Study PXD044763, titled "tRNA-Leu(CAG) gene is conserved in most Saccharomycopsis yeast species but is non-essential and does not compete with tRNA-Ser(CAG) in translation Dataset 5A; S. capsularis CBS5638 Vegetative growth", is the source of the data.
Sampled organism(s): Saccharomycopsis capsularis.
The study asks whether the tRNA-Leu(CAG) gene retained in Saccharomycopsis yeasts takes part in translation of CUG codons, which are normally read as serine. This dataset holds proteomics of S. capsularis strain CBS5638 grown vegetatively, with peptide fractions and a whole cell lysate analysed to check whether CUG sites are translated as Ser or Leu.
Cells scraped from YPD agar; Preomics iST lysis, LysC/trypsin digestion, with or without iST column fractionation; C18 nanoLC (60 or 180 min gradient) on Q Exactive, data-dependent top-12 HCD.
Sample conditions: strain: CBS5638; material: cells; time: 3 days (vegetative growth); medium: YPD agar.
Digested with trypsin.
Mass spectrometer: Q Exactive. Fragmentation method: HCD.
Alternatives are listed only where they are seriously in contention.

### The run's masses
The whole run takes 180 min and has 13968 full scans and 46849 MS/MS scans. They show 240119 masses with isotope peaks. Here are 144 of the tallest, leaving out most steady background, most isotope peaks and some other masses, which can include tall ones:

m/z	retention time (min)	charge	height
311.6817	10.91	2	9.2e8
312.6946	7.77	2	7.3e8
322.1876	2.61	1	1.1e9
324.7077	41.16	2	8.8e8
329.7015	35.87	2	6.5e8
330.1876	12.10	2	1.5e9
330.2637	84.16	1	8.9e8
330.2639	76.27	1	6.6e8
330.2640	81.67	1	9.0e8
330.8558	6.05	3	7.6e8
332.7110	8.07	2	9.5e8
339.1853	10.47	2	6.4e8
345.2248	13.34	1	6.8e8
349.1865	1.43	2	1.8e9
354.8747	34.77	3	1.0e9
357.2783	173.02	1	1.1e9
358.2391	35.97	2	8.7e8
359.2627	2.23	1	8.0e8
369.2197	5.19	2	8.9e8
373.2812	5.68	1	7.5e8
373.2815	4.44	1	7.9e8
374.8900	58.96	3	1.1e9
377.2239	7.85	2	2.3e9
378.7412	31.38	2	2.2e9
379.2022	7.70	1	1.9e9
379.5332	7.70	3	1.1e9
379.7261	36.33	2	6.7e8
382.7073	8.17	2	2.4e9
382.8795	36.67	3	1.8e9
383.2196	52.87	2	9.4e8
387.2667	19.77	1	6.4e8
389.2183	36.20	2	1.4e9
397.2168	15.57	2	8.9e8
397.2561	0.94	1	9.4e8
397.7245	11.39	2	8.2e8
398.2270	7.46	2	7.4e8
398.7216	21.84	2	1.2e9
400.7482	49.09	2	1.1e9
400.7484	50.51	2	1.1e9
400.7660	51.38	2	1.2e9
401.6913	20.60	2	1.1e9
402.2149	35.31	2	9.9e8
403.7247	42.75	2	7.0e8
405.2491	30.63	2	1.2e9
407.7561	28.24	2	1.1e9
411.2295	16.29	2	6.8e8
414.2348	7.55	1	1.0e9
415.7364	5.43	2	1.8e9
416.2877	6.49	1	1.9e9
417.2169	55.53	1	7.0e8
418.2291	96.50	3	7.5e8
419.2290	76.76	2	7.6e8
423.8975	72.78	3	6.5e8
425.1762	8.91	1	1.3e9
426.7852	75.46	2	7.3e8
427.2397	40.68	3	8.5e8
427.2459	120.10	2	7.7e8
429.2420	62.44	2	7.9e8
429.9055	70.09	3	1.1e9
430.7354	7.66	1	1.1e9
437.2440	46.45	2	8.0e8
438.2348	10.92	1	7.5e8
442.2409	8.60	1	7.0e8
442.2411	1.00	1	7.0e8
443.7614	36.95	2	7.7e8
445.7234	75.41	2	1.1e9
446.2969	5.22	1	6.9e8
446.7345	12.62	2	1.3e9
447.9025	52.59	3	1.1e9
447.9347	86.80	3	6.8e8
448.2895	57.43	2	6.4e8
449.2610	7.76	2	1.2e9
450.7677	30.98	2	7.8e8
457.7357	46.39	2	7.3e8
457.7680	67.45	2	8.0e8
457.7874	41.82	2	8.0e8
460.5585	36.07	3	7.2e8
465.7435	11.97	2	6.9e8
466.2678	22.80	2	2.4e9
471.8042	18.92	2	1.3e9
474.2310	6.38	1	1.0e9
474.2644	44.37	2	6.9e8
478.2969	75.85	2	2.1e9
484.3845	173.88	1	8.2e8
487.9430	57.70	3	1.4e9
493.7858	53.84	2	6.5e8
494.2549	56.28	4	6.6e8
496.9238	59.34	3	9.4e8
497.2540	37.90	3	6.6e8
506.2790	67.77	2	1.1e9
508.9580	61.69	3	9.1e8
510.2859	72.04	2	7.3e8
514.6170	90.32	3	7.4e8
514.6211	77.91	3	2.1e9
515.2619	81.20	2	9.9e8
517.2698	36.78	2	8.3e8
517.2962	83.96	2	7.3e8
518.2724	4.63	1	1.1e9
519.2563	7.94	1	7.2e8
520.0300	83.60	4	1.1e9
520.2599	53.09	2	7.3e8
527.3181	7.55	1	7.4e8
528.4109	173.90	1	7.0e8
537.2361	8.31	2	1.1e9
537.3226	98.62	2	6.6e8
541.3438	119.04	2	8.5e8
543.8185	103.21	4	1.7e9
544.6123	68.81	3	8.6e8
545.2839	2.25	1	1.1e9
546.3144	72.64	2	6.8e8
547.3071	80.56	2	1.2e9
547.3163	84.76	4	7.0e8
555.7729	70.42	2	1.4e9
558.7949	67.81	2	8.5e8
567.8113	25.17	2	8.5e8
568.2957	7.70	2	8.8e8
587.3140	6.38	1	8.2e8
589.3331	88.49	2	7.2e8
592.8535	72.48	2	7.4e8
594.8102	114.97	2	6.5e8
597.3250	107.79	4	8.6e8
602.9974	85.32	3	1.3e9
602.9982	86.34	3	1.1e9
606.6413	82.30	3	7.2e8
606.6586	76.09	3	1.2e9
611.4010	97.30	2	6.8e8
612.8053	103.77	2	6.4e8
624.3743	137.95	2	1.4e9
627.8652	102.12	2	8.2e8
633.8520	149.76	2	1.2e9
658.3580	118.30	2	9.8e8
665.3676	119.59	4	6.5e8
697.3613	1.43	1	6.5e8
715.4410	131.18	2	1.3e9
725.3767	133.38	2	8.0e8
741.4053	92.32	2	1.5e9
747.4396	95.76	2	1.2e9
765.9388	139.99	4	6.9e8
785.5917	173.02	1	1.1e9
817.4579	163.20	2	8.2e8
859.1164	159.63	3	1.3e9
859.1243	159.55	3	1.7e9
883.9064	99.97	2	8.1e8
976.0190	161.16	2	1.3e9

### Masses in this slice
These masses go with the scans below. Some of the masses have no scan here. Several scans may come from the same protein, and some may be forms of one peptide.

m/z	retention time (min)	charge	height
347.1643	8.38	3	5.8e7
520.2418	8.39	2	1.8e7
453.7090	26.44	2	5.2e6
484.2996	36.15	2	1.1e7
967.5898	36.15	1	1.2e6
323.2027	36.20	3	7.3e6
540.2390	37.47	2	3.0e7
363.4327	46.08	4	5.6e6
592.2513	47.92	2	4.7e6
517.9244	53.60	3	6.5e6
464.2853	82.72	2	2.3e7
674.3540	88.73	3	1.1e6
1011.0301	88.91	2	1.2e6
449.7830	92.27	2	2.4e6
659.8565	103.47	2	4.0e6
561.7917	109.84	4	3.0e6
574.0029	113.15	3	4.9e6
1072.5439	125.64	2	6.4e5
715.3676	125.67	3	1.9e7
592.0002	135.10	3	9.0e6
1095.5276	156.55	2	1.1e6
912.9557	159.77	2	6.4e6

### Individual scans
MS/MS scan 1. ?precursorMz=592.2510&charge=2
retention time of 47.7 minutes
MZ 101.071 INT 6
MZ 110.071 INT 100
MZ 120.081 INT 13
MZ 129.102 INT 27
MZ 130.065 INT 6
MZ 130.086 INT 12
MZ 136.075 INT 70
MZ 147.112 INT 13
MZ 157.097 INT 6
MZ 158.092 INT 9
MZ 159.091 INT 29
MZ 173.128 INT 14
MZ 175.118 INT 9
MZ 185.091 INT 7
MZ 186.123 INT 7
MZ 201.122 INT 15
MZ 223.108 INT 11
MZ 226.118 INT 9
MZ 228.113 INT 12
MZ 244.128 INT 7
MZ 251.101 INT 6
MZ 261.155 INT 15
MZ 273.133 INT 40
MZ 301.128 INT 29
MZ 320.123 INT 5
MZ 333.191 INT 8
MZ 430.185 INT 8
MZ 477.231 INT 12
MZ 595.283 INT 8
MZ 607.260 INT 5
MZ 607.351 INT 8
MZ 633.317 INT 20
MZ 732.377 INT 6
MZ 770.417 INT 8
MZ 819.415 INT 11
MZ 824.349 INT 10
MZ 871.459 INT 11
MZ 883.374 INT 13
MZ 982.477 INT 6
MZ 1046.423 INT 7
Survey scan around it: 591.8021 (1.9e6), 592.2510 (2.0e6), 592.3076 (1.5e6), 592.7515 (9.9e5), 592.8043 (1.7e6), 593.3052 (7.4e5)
What each peak is: 110.071 immonium H, 136.075 immonium Y, 273.133 a2, 301.128 b2, 159.091 immonium W, 129.102 y1-H2O, 120.081 immonium F, 883.374 y6, 147.112 y1, 130.086 y1-NH3, 430.185 b3-H2O, 333.191 y2, 607.260 y4
Best hit: HYFEC[Carbamidomethyl]NWK
P(correct): 0.99

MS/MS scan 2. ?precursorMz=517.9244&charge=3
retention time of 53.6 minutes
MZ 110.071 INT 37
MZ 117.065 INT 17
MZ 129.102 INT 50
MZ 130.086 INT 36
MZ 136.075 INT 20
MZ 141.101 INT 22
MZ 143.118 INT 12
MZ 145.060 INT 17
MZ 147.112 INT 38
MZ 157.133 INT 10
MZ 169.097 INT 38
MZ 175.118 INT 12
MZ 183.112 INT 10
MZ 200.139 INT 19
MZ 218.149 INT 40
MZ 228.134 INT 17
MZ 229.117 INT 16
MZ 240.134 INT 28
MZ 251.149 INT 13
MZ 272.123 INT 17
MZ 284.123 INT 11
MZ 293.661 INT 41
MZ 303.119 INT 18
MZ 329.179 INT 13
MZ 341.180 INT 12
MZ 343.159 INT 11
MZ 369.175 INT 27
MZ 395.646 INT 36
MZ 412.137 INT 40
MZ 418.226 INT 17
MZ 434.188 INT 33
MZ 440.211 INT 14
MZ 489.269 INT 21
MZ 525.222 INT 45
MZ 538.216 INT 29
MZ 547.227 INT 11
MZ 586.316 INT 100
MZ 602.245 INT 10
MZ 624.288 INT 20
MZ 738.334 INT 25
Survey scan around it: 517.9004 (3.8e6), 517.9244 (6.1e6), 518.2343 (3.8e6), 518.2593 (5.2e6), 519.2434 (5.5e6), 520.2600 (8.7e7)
What each peak is: 586.316 y6, 129.102 y1-H2O, 525.222 b4, 293.661 y6^2, 412.137 b3, 218.149 y2, 169.097 int. PA, 147.112 y1, 110.071 immonium H, 130.086 y1-NH3, 240.134 int. PAA, 369.175 int. PAAE, 738.334 b6, 141.101 int. PA-CO, 489.269 y5, 624.288 b5, 200.139 y2-H2O, 228.134 int. NL, 418.226 y4, 272.123 int. AAE, 229.117 int. LD, 440.211 int. NLDP, 251.149 int. HI, 329.179 y3-H2O, 284.123 int. DPA, 343.159 int. NLD
Best hit: NC[Carbamidomethyl]HIVNLDPAAEAK
P(correct): 0.99

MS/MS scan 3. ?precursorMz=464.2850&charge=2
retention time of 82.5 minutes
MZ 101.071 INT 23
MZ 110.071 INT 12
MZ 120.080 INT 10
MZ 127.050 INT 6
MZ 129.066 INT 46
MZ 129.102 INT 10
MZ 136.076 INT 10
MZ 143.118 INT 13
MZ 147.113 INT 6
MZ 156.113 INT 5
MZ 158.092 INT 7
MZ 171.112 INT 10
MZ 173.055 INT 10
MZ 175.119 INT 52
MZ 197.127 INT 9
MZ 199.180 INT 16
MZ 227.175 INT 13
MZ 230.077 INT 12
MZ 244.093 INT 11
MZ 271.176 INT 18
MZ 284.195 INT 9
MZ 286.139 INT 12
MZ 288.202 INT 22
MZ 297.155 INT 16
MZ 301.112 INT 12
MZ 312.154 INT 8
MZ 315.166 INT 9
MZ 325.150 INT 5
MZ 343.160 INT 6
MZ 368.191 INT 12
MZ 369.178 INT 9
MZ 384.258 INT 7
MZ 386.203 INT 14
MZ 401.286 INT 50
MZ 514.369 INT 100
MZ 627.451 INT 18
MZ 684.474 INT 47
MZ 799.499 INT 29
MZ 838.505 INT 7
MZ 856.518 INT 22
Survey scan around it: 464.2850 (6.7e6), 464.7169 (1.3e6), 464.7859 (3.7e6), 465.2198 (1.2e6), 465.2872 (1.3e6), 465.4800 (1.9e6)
What each peak is: 514.369 y4, 175.119 y1, 401.286 y3, 684.474 y6, 129.066 b2, 799.499 y7, 101.071 a2, 288.202 y2, 856.518 y8, 627.451 y5, 271.176 y2-NH3, 199.180 int. LL-CO, 227.175 int. LL, 143.118 int. GL-CO, 286.139 int. DGL, 230.077 int. GDG, 301.112 b4, 244.093 b3, 173.055 int. GD, 171.112 int. GL, 284.195 int. GLL, 158.092 y1-NH3, 384.258 y3-NH3, 838.505 y8-H2O, 343.160 int. GDGL
Best hit: AGDGLLLIR
P(correct): 0.99

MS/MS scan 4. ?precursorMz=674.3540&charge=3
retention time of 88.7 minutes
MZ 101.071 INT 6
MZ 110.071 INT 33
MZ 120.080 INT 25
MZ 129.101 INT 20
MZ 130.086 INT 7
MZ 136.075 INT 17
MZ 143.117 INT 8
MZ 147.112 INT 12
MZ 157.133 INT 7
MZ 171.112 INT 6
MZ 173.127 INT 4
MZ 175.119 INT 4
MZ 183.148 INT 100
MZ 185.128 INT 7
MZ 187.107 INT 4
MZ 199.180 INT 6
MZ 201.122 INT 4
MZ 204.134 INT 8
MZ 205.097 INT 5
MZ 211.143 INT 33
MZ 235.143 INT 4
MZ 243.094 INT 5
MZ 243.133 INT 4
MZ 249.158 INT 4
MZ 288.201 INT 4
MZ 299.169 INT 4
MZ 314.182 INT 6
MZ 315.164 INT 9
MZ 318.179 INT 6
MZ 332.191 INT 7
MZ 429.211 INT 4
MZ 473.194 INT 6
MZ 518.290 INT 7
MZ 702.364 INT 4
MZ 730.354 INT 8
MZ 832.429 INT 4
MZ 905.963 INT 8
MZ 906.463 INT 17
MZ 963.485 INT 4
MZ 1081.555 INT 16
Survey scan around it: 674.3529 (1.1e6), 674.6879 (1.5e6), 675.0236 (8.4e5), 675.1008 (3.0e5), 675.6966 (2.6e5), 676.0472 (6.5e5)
What each peak is: 183.148 a2, 110.071 immonium H, 211.143 b2, 120.080 immonium F, 129.101 y1-H2O, 906.463 y16^2+i, 1081.555 y10, 147.112 y1, 315.164 y3-NH3, 905.963 y16^2, 143.117 int. GL-CO, 204.134 y2, 518.290 y5, 332.191 y3, 130.086 y1-NH3, 314.182 y3-H2O, 318.179 int. IFG, 171.112 int. GL, 101.071 immonium Q, 205.097 int. FG, 299.169 int. GLQ, 173.127 int. VT-CO, 832.429 y15^2, 201.122 int. VT, 187.107 y2-NH3
Best hit: PIFGLQFHPEVTHSVQGK
P(correct): 0.90

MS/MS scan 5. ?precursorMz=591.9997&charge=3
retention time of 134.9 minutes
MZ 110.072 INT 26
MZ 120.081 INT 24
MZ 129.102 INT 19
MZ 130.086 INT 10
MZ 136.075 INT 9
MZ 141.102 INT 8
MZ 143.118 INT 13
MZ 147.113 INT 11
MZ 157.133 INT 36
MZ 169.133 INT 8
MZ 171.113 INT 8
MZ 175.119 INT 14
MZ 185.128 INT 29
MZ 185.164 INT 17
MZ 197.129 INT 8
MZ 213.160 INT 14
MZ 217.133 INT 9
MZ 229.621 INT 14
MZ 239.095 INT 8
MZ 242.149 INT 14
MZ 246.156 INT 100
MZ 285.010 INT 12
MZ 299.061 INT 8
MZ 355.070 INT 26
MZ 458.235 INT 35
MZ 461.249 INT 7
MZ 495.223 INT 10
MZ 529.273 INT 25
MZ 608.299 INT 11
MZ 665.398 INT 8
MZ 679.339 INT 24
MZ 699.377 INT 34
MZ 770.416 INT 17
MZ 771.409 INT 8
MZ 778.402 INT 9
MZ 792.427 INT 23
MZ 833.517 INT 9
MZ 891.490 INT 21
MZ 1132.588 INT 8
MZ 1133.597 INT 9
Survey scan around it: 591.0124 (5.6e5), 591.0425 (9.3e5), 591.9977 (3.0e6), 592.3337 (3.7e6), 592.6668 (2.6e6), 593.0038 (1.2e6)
What each peak is: no assignments
Best hit: not identified

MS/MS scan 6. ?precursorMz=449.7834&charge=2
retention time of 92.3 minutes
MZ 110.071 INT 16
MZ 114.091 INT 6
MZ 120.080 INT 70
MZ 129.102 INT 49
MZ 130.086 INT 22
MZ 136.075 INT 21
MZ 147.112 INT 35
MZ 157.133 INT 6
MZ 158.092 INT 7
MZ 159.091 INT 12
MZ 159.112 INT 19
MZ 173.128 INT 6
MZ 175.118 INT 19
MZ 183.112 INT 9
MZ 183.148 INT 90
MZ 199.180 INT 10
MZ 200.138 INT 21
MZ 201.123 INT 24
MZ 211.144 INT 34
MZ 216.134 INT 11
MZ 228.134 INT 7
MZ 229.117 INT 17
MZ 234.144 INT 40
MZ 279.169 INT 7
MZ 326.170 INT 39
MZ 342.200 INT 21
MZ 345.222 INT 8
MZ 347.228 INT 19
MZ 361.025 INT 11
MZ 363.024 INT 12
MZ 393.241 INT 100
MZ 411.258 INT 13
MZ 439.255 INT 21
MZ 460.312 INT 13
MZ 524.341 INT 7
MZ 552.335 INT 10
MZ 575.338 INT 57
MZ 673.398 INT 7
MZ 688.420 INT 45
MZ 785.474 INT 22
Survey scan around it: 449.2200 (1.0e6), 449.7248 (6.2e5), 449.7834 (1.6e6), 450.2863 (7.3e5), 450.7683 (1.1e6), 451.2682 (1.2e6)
What each peak is: 393.241 y7^2, 183.148 a2, 129.102 y1-H2O, 688.420 y6, 234.144 y2, 326.170 int. PVE, 147.112 y1, 211.144 b2, 201.123 int. IS, 785.474 y7, 130.086 y1-NH3, 439.255 b4, 342.200 int. VEI, 347.228 y3, 229.117 int. VE, 460.312 y4, 411.258 a4, 216.134 y2-H2O, 552.335 b5, 183.112 int. IS-H2O, 524.341 a5, 173.128 int. IS-CO
Best hit: LPVEIISK
P(correct): 0.90

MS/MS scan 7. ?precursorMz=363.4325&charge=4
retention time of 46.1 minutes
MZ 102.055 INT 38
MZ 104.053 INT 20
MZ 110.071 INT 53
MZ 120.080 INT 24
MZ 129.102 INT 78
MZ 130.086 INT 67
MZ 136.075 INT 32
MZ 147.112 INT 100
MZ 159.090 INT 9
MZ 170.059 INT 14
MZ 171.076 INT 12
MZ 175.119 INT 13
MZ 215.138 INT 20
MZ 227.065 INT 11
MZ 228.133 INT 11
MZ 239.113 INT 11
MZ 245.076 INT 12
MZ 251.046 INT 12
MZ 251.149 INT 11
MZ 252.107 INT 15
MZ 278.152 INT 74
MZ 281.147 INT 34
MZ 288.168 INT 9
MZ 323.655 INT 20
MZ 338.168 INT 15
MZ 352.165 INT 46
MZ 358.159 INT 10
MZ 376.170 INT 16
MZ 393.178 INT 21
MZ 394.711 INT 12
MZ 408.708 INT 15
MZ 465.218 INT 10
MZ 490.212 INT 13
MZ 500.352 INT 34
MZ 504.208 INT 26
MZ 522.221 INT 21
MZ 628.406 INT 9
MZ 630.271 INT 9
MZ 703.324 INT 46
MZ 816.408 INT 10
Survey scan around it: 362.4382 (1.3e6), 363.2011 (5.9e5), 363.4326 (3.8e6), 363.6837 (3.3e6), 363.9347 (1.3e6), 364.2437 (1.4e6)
What each peak is: no assignments
Best hit: no peptide assigned

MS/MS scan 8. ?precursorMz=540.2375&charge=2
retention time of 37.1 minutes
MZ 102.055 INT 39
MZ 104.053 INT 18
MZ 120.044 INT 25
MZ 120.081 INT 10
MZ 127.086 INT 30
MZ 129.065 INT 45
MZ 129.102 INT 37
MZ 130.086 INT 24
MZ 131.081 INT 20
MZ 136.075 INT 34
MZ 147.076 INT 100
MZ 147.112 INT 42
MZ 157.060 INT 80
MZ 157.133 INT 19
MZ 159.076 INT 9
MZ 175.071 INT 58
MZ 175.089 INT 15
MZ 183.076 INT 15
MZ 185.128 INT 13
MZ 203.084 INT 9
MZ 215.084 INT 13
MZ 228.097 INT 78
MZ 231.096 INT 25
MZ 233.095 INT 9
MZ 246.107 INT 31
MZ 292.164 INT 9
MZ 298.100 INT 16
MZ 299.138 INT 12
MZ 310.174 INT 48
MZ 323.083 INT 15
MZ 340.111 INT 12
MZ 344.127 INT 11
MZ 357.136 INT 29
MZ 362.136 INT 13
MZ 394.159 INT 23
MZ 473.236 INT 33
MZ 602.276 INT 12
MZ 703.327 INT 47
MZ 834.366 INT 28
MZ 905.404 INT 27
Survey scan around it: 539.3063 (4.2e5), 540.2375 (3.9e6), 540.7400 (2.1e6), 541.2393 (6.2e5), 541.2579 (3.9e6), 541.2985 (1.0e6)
What each peak is: no assignments
Best hit: no confident match

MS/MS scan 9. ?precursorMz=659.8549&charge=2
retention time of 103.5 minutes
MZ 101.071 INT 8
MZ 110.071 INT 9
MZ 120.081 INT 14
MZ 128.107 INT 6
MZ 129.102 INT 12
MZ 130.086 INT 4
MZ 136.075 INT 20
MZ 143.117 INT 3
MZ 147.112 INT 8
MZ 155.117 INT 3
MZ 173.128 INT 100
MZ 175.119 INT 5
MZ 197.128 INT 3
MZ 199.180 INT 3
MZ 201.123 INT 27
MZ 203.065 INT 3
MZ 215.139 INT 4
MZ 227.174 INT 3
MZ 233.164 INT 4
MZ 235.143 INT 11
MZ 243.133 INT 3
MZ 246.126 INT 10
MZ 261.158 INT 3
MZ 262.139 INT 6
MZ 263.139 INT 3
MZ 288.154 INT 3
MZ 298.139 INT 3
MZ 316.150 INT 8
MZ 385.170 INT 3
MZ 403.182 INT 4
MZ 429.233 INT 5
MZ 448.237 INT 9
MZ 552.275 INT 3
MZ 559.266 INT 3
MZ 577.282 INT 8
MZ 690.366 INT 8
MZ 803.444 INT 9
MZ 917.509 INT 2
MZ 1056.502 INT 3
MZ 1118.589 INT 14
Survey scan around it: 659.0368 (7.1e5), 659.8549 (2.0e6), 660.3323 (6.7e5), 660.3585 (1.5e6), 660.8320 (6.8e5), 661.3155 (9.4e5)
What each peak is: 173.128 a2, 201.123 b2, 1118.589 y10, 129.102 y1-H2O, 803.444 y7, 448.237 y4, 316.150 int. SDI, 690.366 y6, 147.112 y1, 577.282 y5, 262.139 y2, 429.233 int. SDIL, 130.086 y1-NH3, 215.139 int. IE-CO, 403.182 b4, 227.174 int. IL, 298.139 int. SDI-H2O, 243.133 int. IE, 199.180 int. IL-CO, 559.266 y5-H2O, 288.154 b3, 385.170 b4-H2O, 203.065 int. SD
Best hit: TVSDILIESVDK
P(correct): 0.99

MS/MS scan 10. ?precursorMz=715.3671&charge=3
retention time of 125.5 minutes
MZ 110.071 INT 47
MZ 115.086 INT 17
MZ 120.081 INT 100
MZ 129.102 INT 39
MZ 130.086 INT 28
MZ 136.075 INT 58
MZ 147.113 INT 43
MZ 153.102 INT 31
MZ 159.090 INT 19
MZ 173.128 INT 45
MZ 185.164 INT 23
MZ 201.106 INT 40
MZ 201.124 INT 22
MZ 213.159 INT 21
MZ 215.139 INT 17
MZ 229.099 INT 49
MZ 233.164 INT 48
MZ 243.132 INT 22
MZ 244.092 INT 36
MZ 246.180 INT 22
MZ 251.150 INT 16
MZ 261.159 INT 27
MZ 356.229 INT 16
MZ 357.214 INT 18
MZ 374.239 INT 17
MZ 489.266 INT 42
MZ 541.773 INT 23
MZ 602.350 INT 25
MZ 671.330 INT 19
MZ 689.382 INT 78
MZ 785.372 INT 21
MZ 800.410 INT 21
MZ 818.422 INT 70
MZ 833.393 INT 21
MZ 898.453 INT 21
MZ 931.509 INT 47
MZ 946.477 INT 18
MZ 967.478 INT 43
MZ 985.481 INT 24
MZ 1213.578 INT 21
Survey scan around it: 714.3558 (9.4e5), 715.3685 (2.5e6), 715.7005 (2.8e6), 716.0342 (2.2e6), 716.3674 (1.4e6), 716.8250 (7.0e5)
What each peak is: 120.081 immonium F, 689.382 y6, 818.422 y7, 229.099 int. PM, 233.164 a2, 931.509 y8, 110.071 immonium H, 173.128 int. LS-CO, 147.113 y1, 967.478 b9-H2O, 489.266 y4, 201.106 int. PM-CO, 129.102 y1-H2O, 244.092 int. DQ, 130.086 y1-NH3, 261.159 b2, 602.350 y5, 985.481 b9, 541.773 b10^2, 201.124 int. LS, 243.132 int. IE, 246.180 y2, 898.453 b8, 800.410 y7-H2O, 1213.578 b11, 785.372 b7, 671.330 b5, 357.214 y3-NH3, 374.239 y3, 215.139 int. IE-CO, 251.150 int. LH, 356.229 y3-H2O
Best hit: IFC[Carbamidomethyl]LHGGLSPMIESIDQVK
P(correct): 0.99

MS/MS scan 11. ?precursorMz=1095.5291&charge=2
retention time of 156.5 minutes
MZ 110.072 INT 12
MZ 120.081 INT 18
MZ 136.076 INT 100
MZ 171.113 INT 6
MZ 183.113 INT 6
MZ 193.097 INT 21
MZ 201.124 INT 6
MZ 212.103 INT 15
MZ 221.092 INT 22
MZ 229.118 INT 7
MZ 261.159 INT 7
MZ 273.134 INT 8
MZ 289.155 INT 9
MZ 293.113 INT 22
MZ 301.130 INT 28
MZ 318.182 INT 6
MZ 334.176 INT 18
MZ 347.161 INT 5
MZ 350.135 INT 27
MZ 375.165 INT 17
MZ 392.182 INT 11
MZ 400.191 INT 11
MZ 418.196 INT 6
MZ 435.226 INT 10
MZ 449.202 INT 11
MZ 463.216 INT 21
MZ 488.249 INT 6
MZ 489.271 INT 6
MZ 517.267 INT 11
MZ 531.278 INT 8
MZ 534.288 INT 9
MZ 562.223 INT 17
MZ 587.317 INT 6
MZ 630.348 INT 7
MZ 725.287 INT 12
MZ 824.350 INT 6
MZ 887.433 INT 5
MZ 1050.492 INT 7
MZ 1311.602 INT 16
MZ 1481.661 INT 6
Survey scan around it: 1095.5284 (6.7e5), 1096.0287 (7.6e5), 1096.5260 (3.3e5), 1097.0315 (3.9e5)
What each peak is: 136.076 immonium Y, 301.130 int. YH, 350.135 int. GYE, 221.092 int. GY, 293.113 int. YE, 463.216 b4, 193.097 int. GY-CO, 120.081 immonium F, 334.176 b3, 375.165 int. PNY, 562.223 y4, 1311.602 y10, 212.103 int. PN, 725.287 y5, 110.072 immonium H, 449.202 int. GYEV, 392.182 int. YEV, 435.226 a4, 273.134 int. YH-CO, 229.118 int. EV, 488.249 int. LPNY, 824.350 y6, 201.124 int. EV-CO, 318.182 int. FGL, 171.113 b2, 587.317 int. PNYLV
Best hit: LGYEVFGLPNYLVYHYNE
P(correct): 0.90

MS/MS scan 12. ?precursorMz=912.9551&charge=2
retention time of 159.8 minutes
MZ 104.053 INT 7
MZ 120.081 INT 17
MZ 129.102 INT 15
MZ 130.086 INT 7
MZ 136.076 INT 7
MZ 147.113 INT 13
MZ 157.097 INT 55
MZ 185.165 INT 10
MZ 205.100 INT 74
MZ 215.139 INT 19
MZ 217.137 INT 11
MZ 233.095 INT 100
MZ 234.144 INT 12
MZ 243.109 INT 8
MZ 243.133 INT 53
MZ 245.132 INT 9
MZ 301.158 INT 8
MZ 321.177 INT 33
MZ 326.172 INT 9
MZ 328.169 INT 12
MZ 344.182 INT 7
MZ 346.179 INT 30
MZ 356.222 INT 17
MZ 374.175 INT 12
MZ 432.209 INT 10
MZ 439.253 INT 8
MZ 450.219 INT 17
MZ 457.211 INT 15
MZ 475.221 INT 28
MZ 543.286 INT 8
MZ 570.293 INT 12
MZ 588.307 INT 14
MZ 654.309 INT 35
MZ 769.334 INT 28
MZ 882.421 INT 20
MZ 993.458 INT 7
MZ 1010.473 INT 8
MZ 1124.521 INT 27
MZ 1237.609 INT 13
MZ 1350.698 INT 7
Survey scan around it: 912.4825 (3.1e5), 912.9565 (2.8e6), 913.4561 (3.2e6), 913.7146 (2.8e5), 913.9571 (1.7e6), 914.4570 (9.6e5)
What each peak is: 233.095 b2, 205.100 a2, 243.133 int. LE, 654.309 y6, 321.177 y3, 346.179 b3, 475.221 b4, 769.334 y7, 1124.521 y10, 882.421 y8, 215.139 int. LE-CO, 450.219 y4, 120.081 immonium F, 457.211 b4-H2O, 129.102 y1-H2O, 588.307 b5, 147.113 y1, 1237.609 y11, 570.293 b5-H2O, 234.144 y2, 374.175 int. MLE, 328.169 b3-H2O, 217.137 int. ML-CO, 432.209 y4-H2O, 245.132 int. ML, 1010.473 y9, 243.109 int. NQ, 104.053 immonium M, 1350.698 y12, 993.458 y9-NH3, 130.086 y1-NH3
Best hit: TMLELLNQLDGFESSK
P(correct): 0.99

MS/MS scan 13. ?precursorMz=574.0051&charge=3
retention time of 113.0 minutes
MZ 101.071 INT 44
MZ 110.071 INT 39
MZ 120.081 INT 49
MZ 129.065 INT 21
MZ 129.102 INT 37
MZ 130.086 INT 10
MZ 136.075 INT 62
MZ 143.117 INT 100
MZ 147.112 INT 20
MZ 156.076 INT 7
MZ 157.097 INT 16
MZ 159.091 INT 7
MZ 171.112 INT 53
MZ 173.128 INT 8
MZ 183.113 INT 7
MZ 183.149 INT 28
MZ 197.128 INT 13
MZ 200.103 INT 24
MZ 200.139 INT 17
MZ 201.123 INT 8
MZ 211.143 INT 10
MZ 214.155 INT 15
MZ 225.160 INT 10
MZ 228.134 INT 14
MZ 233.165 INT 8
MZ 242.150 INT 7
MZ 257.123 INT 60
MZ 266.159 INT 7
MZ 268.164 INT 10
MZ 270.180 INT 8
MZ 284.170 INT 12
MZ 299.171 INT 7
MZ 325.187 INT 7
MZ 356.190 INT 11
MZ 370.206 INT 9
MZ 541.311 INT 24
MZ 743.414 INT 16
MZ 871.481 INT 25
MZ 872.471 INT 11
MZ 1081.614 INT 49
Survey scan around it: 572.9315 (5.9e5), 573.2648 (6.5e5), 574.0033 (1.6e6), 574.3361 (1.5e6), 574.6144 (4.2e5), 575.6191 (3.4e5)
What each peak is: 143.117 a2, 257.123 int. GAQ, 171.112 b2, 1081.614 y11, 120.081 immonium F, 101.071 immonium Q, 110.071 immonium H, 129.102 y1-H2O, 183.149 int. IP-CO, 871.481 y9, 541.311 y11^2, 200.103 int. AQ, 129.065 int. GA, 147.112 y1, 743.414 y7, 157.097 int. VG, 214.155 int. QI-CO, 228.134 int. VGA, 284.170 y2, 356.190 int. VGAQ, 211.143 int. IP, 268.164 int. PLG, 130.086 y1-NH3, 370.206 int. GAQI, 270.180 b3, 299.171 int. LGAG, 242.150 int. QI, 266.159 y2-H2O
Best hit: GIVGAQIPLGAGLAFAHK
P(correct): 0.90

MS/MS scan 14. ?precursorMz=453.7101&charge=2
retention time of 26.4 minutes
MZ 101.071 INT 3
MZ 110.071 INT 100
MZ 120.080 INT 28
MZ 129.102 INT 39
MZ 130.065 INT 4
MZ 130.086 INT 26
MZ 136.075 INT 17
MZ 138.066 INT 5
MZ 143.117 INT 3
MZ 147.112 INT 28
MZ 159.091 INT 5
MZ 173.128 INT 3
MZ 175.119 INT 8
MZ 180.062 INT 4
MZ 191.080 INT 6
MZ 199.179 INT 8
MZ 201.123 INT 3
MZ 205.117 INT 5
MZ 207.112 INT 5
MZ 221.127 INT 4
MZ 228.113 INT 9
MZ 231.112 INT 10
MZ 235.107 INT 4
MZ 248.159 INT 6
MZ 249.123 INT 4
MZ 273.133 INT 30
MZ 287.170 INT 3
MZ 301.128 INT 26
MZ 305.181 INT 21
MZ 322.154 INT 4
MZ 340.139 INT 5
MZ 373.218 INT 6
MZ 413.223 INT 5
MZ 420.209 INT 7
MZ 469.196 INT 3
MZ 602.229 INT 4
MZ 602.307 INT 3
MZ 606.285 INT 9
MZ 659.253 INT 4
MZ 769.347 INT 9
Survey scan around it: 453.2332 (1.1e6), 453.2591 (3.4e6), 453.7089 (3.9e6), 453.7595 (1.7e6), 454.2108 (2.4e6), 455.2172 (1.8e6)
What each peak is: 110.071 immonium H, 129.102 y1-H2O, 273.133 a2, 147.112 y1, 130.086 y1-NH3, 301.128 b2, 305.181 y3, 136.075 immonium Y, 769.347 y6, 606.285 y5, 420.209 y4, 248.159 y2, 159.091 immonium W, 602.229 b4, 659.253 b5, 287.170 y3-H2O, 469.196 b3-H2O
Best hit: HYWDGTK
P(correct): 0.99

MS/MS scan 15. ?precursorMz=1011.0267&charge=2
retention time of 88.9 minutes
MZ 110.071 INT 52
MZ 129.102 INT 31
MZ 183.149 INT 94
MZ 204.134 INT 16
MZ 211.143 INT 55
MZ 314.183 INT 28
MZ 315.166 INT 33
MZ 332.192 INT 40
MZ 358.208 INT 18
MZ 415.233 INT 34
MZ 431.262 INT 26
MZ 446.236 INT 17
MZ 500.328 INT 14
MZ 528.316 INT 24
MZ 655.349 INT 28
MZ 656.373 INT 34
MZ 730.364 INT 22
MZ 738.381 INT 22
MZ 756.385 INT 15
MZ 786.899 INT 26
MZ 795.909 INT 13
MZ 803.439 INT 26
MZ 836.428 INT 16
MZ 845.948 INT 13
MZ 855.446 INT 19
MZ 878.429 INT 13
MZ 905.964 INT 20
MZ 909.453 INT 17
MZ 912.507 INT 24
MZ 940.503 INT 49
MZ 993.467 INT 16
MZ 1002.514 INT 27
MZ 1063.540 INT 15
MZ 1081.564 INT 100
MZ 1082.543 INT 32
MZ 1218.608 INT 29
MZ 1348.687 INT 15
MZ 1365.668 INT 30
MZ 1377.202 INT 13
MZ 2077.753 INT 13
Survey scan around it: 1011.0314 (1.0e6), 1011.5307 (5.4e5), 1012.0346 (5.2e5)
The same neutral mass as scan 4, in a different charge state and at about the same time. Shared peaks include scan 4's b2, y2, y3, y10 and y16^2.
What each peak is: 1081.564 y10, 183.149 a2, 211.143 b2, 110.071 immonium H, 940.503 b8, 332.192 y3, 656.373 b6, 415.233 b4, 315.166 y3-NH3, 129.102 y1-H2O, 1365.668 y12, 1218.608 y11, 314.183 y3-H2O, 655.349 y6, 1002.514 parent-NH3^2, 786.899 b14-H2O^2, 431.262 y4, 803.439 b7, 528.316 b5, 912.507 a8, 738.381 y7-H2O, 905.964 y16^2, 358.208 b3, 909.453 b16^2, 446.236 int. FGLQ, 836.428 b15-H2O^2, 204.134 y2, 1348.687 b12-H2O, 756.385 y7, 1063.540 y10-H2O, 795.909 b14^2
Best hit: PIFGLQFHPEVTHSVQGK
P(correct): 0.99

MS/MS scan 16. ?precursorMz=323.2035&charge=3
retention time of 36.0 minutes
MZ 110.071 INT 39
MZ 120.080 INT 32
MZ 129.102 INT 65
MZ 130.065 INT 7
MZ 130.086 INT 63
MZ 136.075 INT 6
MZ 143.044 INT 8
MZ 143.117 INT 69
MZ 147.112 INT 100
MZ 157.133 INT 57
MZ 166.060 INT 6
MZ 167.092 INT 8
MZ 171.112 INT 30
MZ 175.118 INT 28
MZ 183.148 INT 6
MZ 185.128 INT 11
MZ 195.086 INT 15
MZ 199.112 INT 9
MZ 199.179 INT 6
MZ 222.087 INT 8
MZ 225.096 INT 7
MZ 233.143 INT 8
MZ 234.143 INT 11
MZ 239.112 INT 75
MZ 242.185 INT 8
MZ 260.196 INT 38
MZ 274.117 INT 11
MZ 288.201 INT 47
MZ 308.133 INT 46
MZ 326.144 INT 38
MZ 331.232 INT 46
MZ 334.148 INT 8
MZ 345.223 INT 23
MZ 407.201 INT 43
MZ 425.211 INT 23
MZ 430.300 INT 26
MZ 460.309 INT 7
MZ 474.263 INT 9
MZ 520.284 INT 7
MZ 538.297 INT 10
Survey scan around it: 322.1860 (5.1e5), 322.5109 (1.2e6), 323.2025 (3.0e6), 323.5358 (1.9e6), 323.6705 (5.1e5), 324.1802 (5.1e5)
What each peak is: 147.112 y1, 143.117 int. AV-CO, 129.102 y1-H2O, 130.086 y1-NH3, 157.133 int. AL-CO, 308.133 b3-H2O, 331.232 y3, 407.201 b4-H2O, 326.144 b3, 260.196 y2, 171.112 int. AV, 430.300 y4, 425.211 b4, 185.128 int. AL, 538.297 b5, 242.185 y2-H2O, 520.284 b5-H2O
Best hit: [Delta:H(2)C(2)]-NNAVLVALK
P(correct): 0.85

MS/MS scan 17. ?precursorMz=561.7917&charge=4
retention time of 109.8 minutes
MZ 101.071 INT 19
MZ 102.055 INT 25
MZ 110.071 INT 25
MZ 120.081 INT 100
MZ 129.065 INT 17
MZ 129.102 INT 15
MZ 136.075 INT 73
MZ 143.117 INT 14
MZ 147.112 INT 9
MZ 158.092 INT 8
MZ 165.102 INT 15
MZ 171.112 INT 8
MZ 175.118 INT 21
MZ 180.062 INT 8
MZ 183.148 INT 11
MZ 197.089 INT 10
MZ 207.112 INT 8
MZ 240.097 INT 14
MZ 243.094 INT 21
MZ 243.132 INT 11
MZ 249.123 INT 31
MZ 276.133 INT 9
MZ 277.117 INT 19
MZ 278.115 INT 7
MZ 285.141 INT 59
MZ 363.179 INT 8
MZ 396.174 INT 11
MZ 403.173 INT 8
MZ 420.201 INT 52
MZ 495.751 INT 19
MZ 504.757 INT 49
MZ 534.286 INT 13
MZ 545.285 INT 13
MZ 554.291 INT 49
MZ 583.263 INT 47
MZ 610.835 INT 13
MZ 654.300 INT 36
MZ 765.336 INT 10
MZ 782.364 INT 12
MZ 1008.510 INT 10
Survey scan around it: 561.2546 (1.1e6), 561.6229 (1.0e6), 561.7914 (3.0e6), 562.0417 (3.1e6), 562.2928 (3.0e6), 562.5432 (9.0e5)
What each peak is: no assignments
Best hit: unassigned

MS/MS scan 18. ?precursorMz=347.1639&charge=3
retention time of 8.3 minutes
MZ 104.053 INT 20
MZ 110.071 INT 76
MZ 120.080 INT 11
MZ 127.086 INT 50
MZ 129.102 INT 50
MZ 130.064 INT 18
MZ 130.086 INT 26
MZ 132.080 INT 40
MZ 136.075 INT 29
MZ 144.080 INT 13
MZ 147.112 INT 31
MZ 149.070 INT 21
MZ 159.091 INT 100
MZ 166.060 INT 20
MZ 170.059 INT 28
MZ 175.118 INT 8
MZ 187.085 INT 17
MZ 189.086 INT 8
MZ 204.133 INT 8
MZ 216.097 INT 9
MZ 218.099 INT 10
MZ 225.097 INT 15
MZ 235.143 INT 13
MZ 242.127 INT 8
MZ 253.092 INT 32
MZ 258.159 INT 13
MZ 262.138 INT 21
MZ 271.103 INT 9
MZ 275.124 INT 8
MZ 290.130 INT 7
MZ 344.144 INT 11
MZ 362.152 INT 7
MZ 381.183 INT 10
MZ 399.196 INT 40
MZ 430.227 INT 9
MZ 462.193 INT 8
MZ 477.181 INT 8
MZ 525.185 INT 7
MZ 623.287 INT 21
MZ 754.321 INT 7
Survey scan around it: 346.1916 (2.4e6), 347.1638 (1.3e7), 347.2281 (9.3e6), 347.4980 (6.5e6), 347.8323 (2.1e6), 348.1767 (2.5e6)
What each peak is: 159.091 immonium W, 110.071 immonium H, 129.102 y1-H2O, 399.196 y3, 253.092 int. HD, 147.112 y1, 130.086 y1-NH3, 623.287 y5, 262.138 y2, 104.053 immonium M, 225.097 int. SH, 258.159 a2, 344.144 int. SHH-H2O, 381.183 y3-H2O, 275.124 int. HH, 477.181 int. SHHD, 462.193 y7-NH3^2, 362.152 int. SHH, 754.321 y6
Best hit: VWMSHHDK
P(correct): 0.99

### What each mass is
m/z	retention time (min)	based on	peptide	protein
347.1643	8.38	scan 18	VWMSHHDK	GMP synthase [glutamine-hydrolyzing] (A0AAV5QM50)
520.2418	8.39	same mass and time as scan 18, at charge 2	VWMSHHDK	GMP synthase [glutamine-hydrolyzing] (A0AAV5QM50)
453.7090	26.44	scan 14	HYWDGTK	Ylh47 protein (A0AAV5QV84)
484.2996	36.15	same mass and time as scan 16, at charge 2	[Delta:H(2)C(2)]-NNAVLVALK	Proteasome core particle subunit alpha 6 (A0AAV5QPP7)
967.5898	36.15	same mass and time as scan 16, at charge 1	[Delta:H(2)C(2)]-NNAVLVALK	Proteasome core particle subunit alpha 6 (A0AAV5QPP7)
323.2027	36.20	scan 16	[Delta:H(2)C(2)]-NNAVLVALK	Proteasome core particle subunit alpha 6 (A0AAV5QPP7)
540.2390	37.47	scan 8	unlabelled	-
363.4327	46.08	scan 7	unlabelled	-
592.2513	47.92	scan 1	HYFEC[Carbamidomethyl]NWK	Alpha-1,6-mannosyltransferase (A0AAV5QDX9)
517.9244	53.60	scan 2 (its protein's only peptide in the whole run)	NC[Carbamidomethyl]HIVNLDPAAEAK	GPN-loop GTPase 3 (A0AAV5QFP5) (rests on one peptide)
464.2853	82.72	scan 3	AGDGLLLIR	Prohibitin (A0AAV5QQI2)
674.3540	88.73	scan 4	PIFGLQFHPEVTHSVQGK	GMP synthase [glutamine-hydrolyzing] (A0AAV5QM50)
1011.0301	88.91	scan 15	PIFGLQFHPEVTHSVQGK	GMP synthase [glutamine-hydrolyzing] (A0AAV5QM50)
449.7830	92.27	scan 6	LPVEIISK	-
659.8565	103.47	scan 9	TVSDILIESVDK	Ylh47 protein (A0AAV5QV84)
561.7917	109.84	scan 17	unlabelled	-
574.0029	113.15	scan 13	GIVGAQIPLGAGLAFAHK	Pyruvate dehydrogenase E1 component subunit alpha (A0AAV5QHQ6)
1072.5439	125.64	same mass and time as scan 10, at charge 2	IFC[Carbamidomethyl]LHGGLSPMIESIDQVK	Serine/threonine-protein phosphatase (A0AAV5QVZ6)
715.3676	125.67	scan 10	IFC[Carbamidomethyl]LHGGLSPMIESIDQVK	Serine/threonine-protein phosphatase (A0AAV5QVZ6)
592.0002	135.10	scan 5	unlabelled	-
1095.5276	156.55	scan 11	LGYEVFGLPNYLVYHYNE	Mannosyltransferase complex subunit (A0AAV5QHK2)
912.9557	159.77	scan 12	TMLELLNQLDGFESSK	26S proteasome regulatory subunit 8 homolog (A0AAV5QMB4)

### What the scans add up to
- Scans 4, 15 and 18: 2 peptides of GMP synthase [glutamine-hydrolyzing] (DASC09_029500, A0AAV5QM50, Saccharomycopsis crataegensis). These scans cover residues 134-141 and 169-186 of its 526 residues.
- Scans 9 and 14: 2 peptides of Ylh47 protein (DASC09_059450, A0AAV5QV84, Saccharomycopsis crataegensis). These scans cover residues 97-103 and 193-204 of its 455 residues.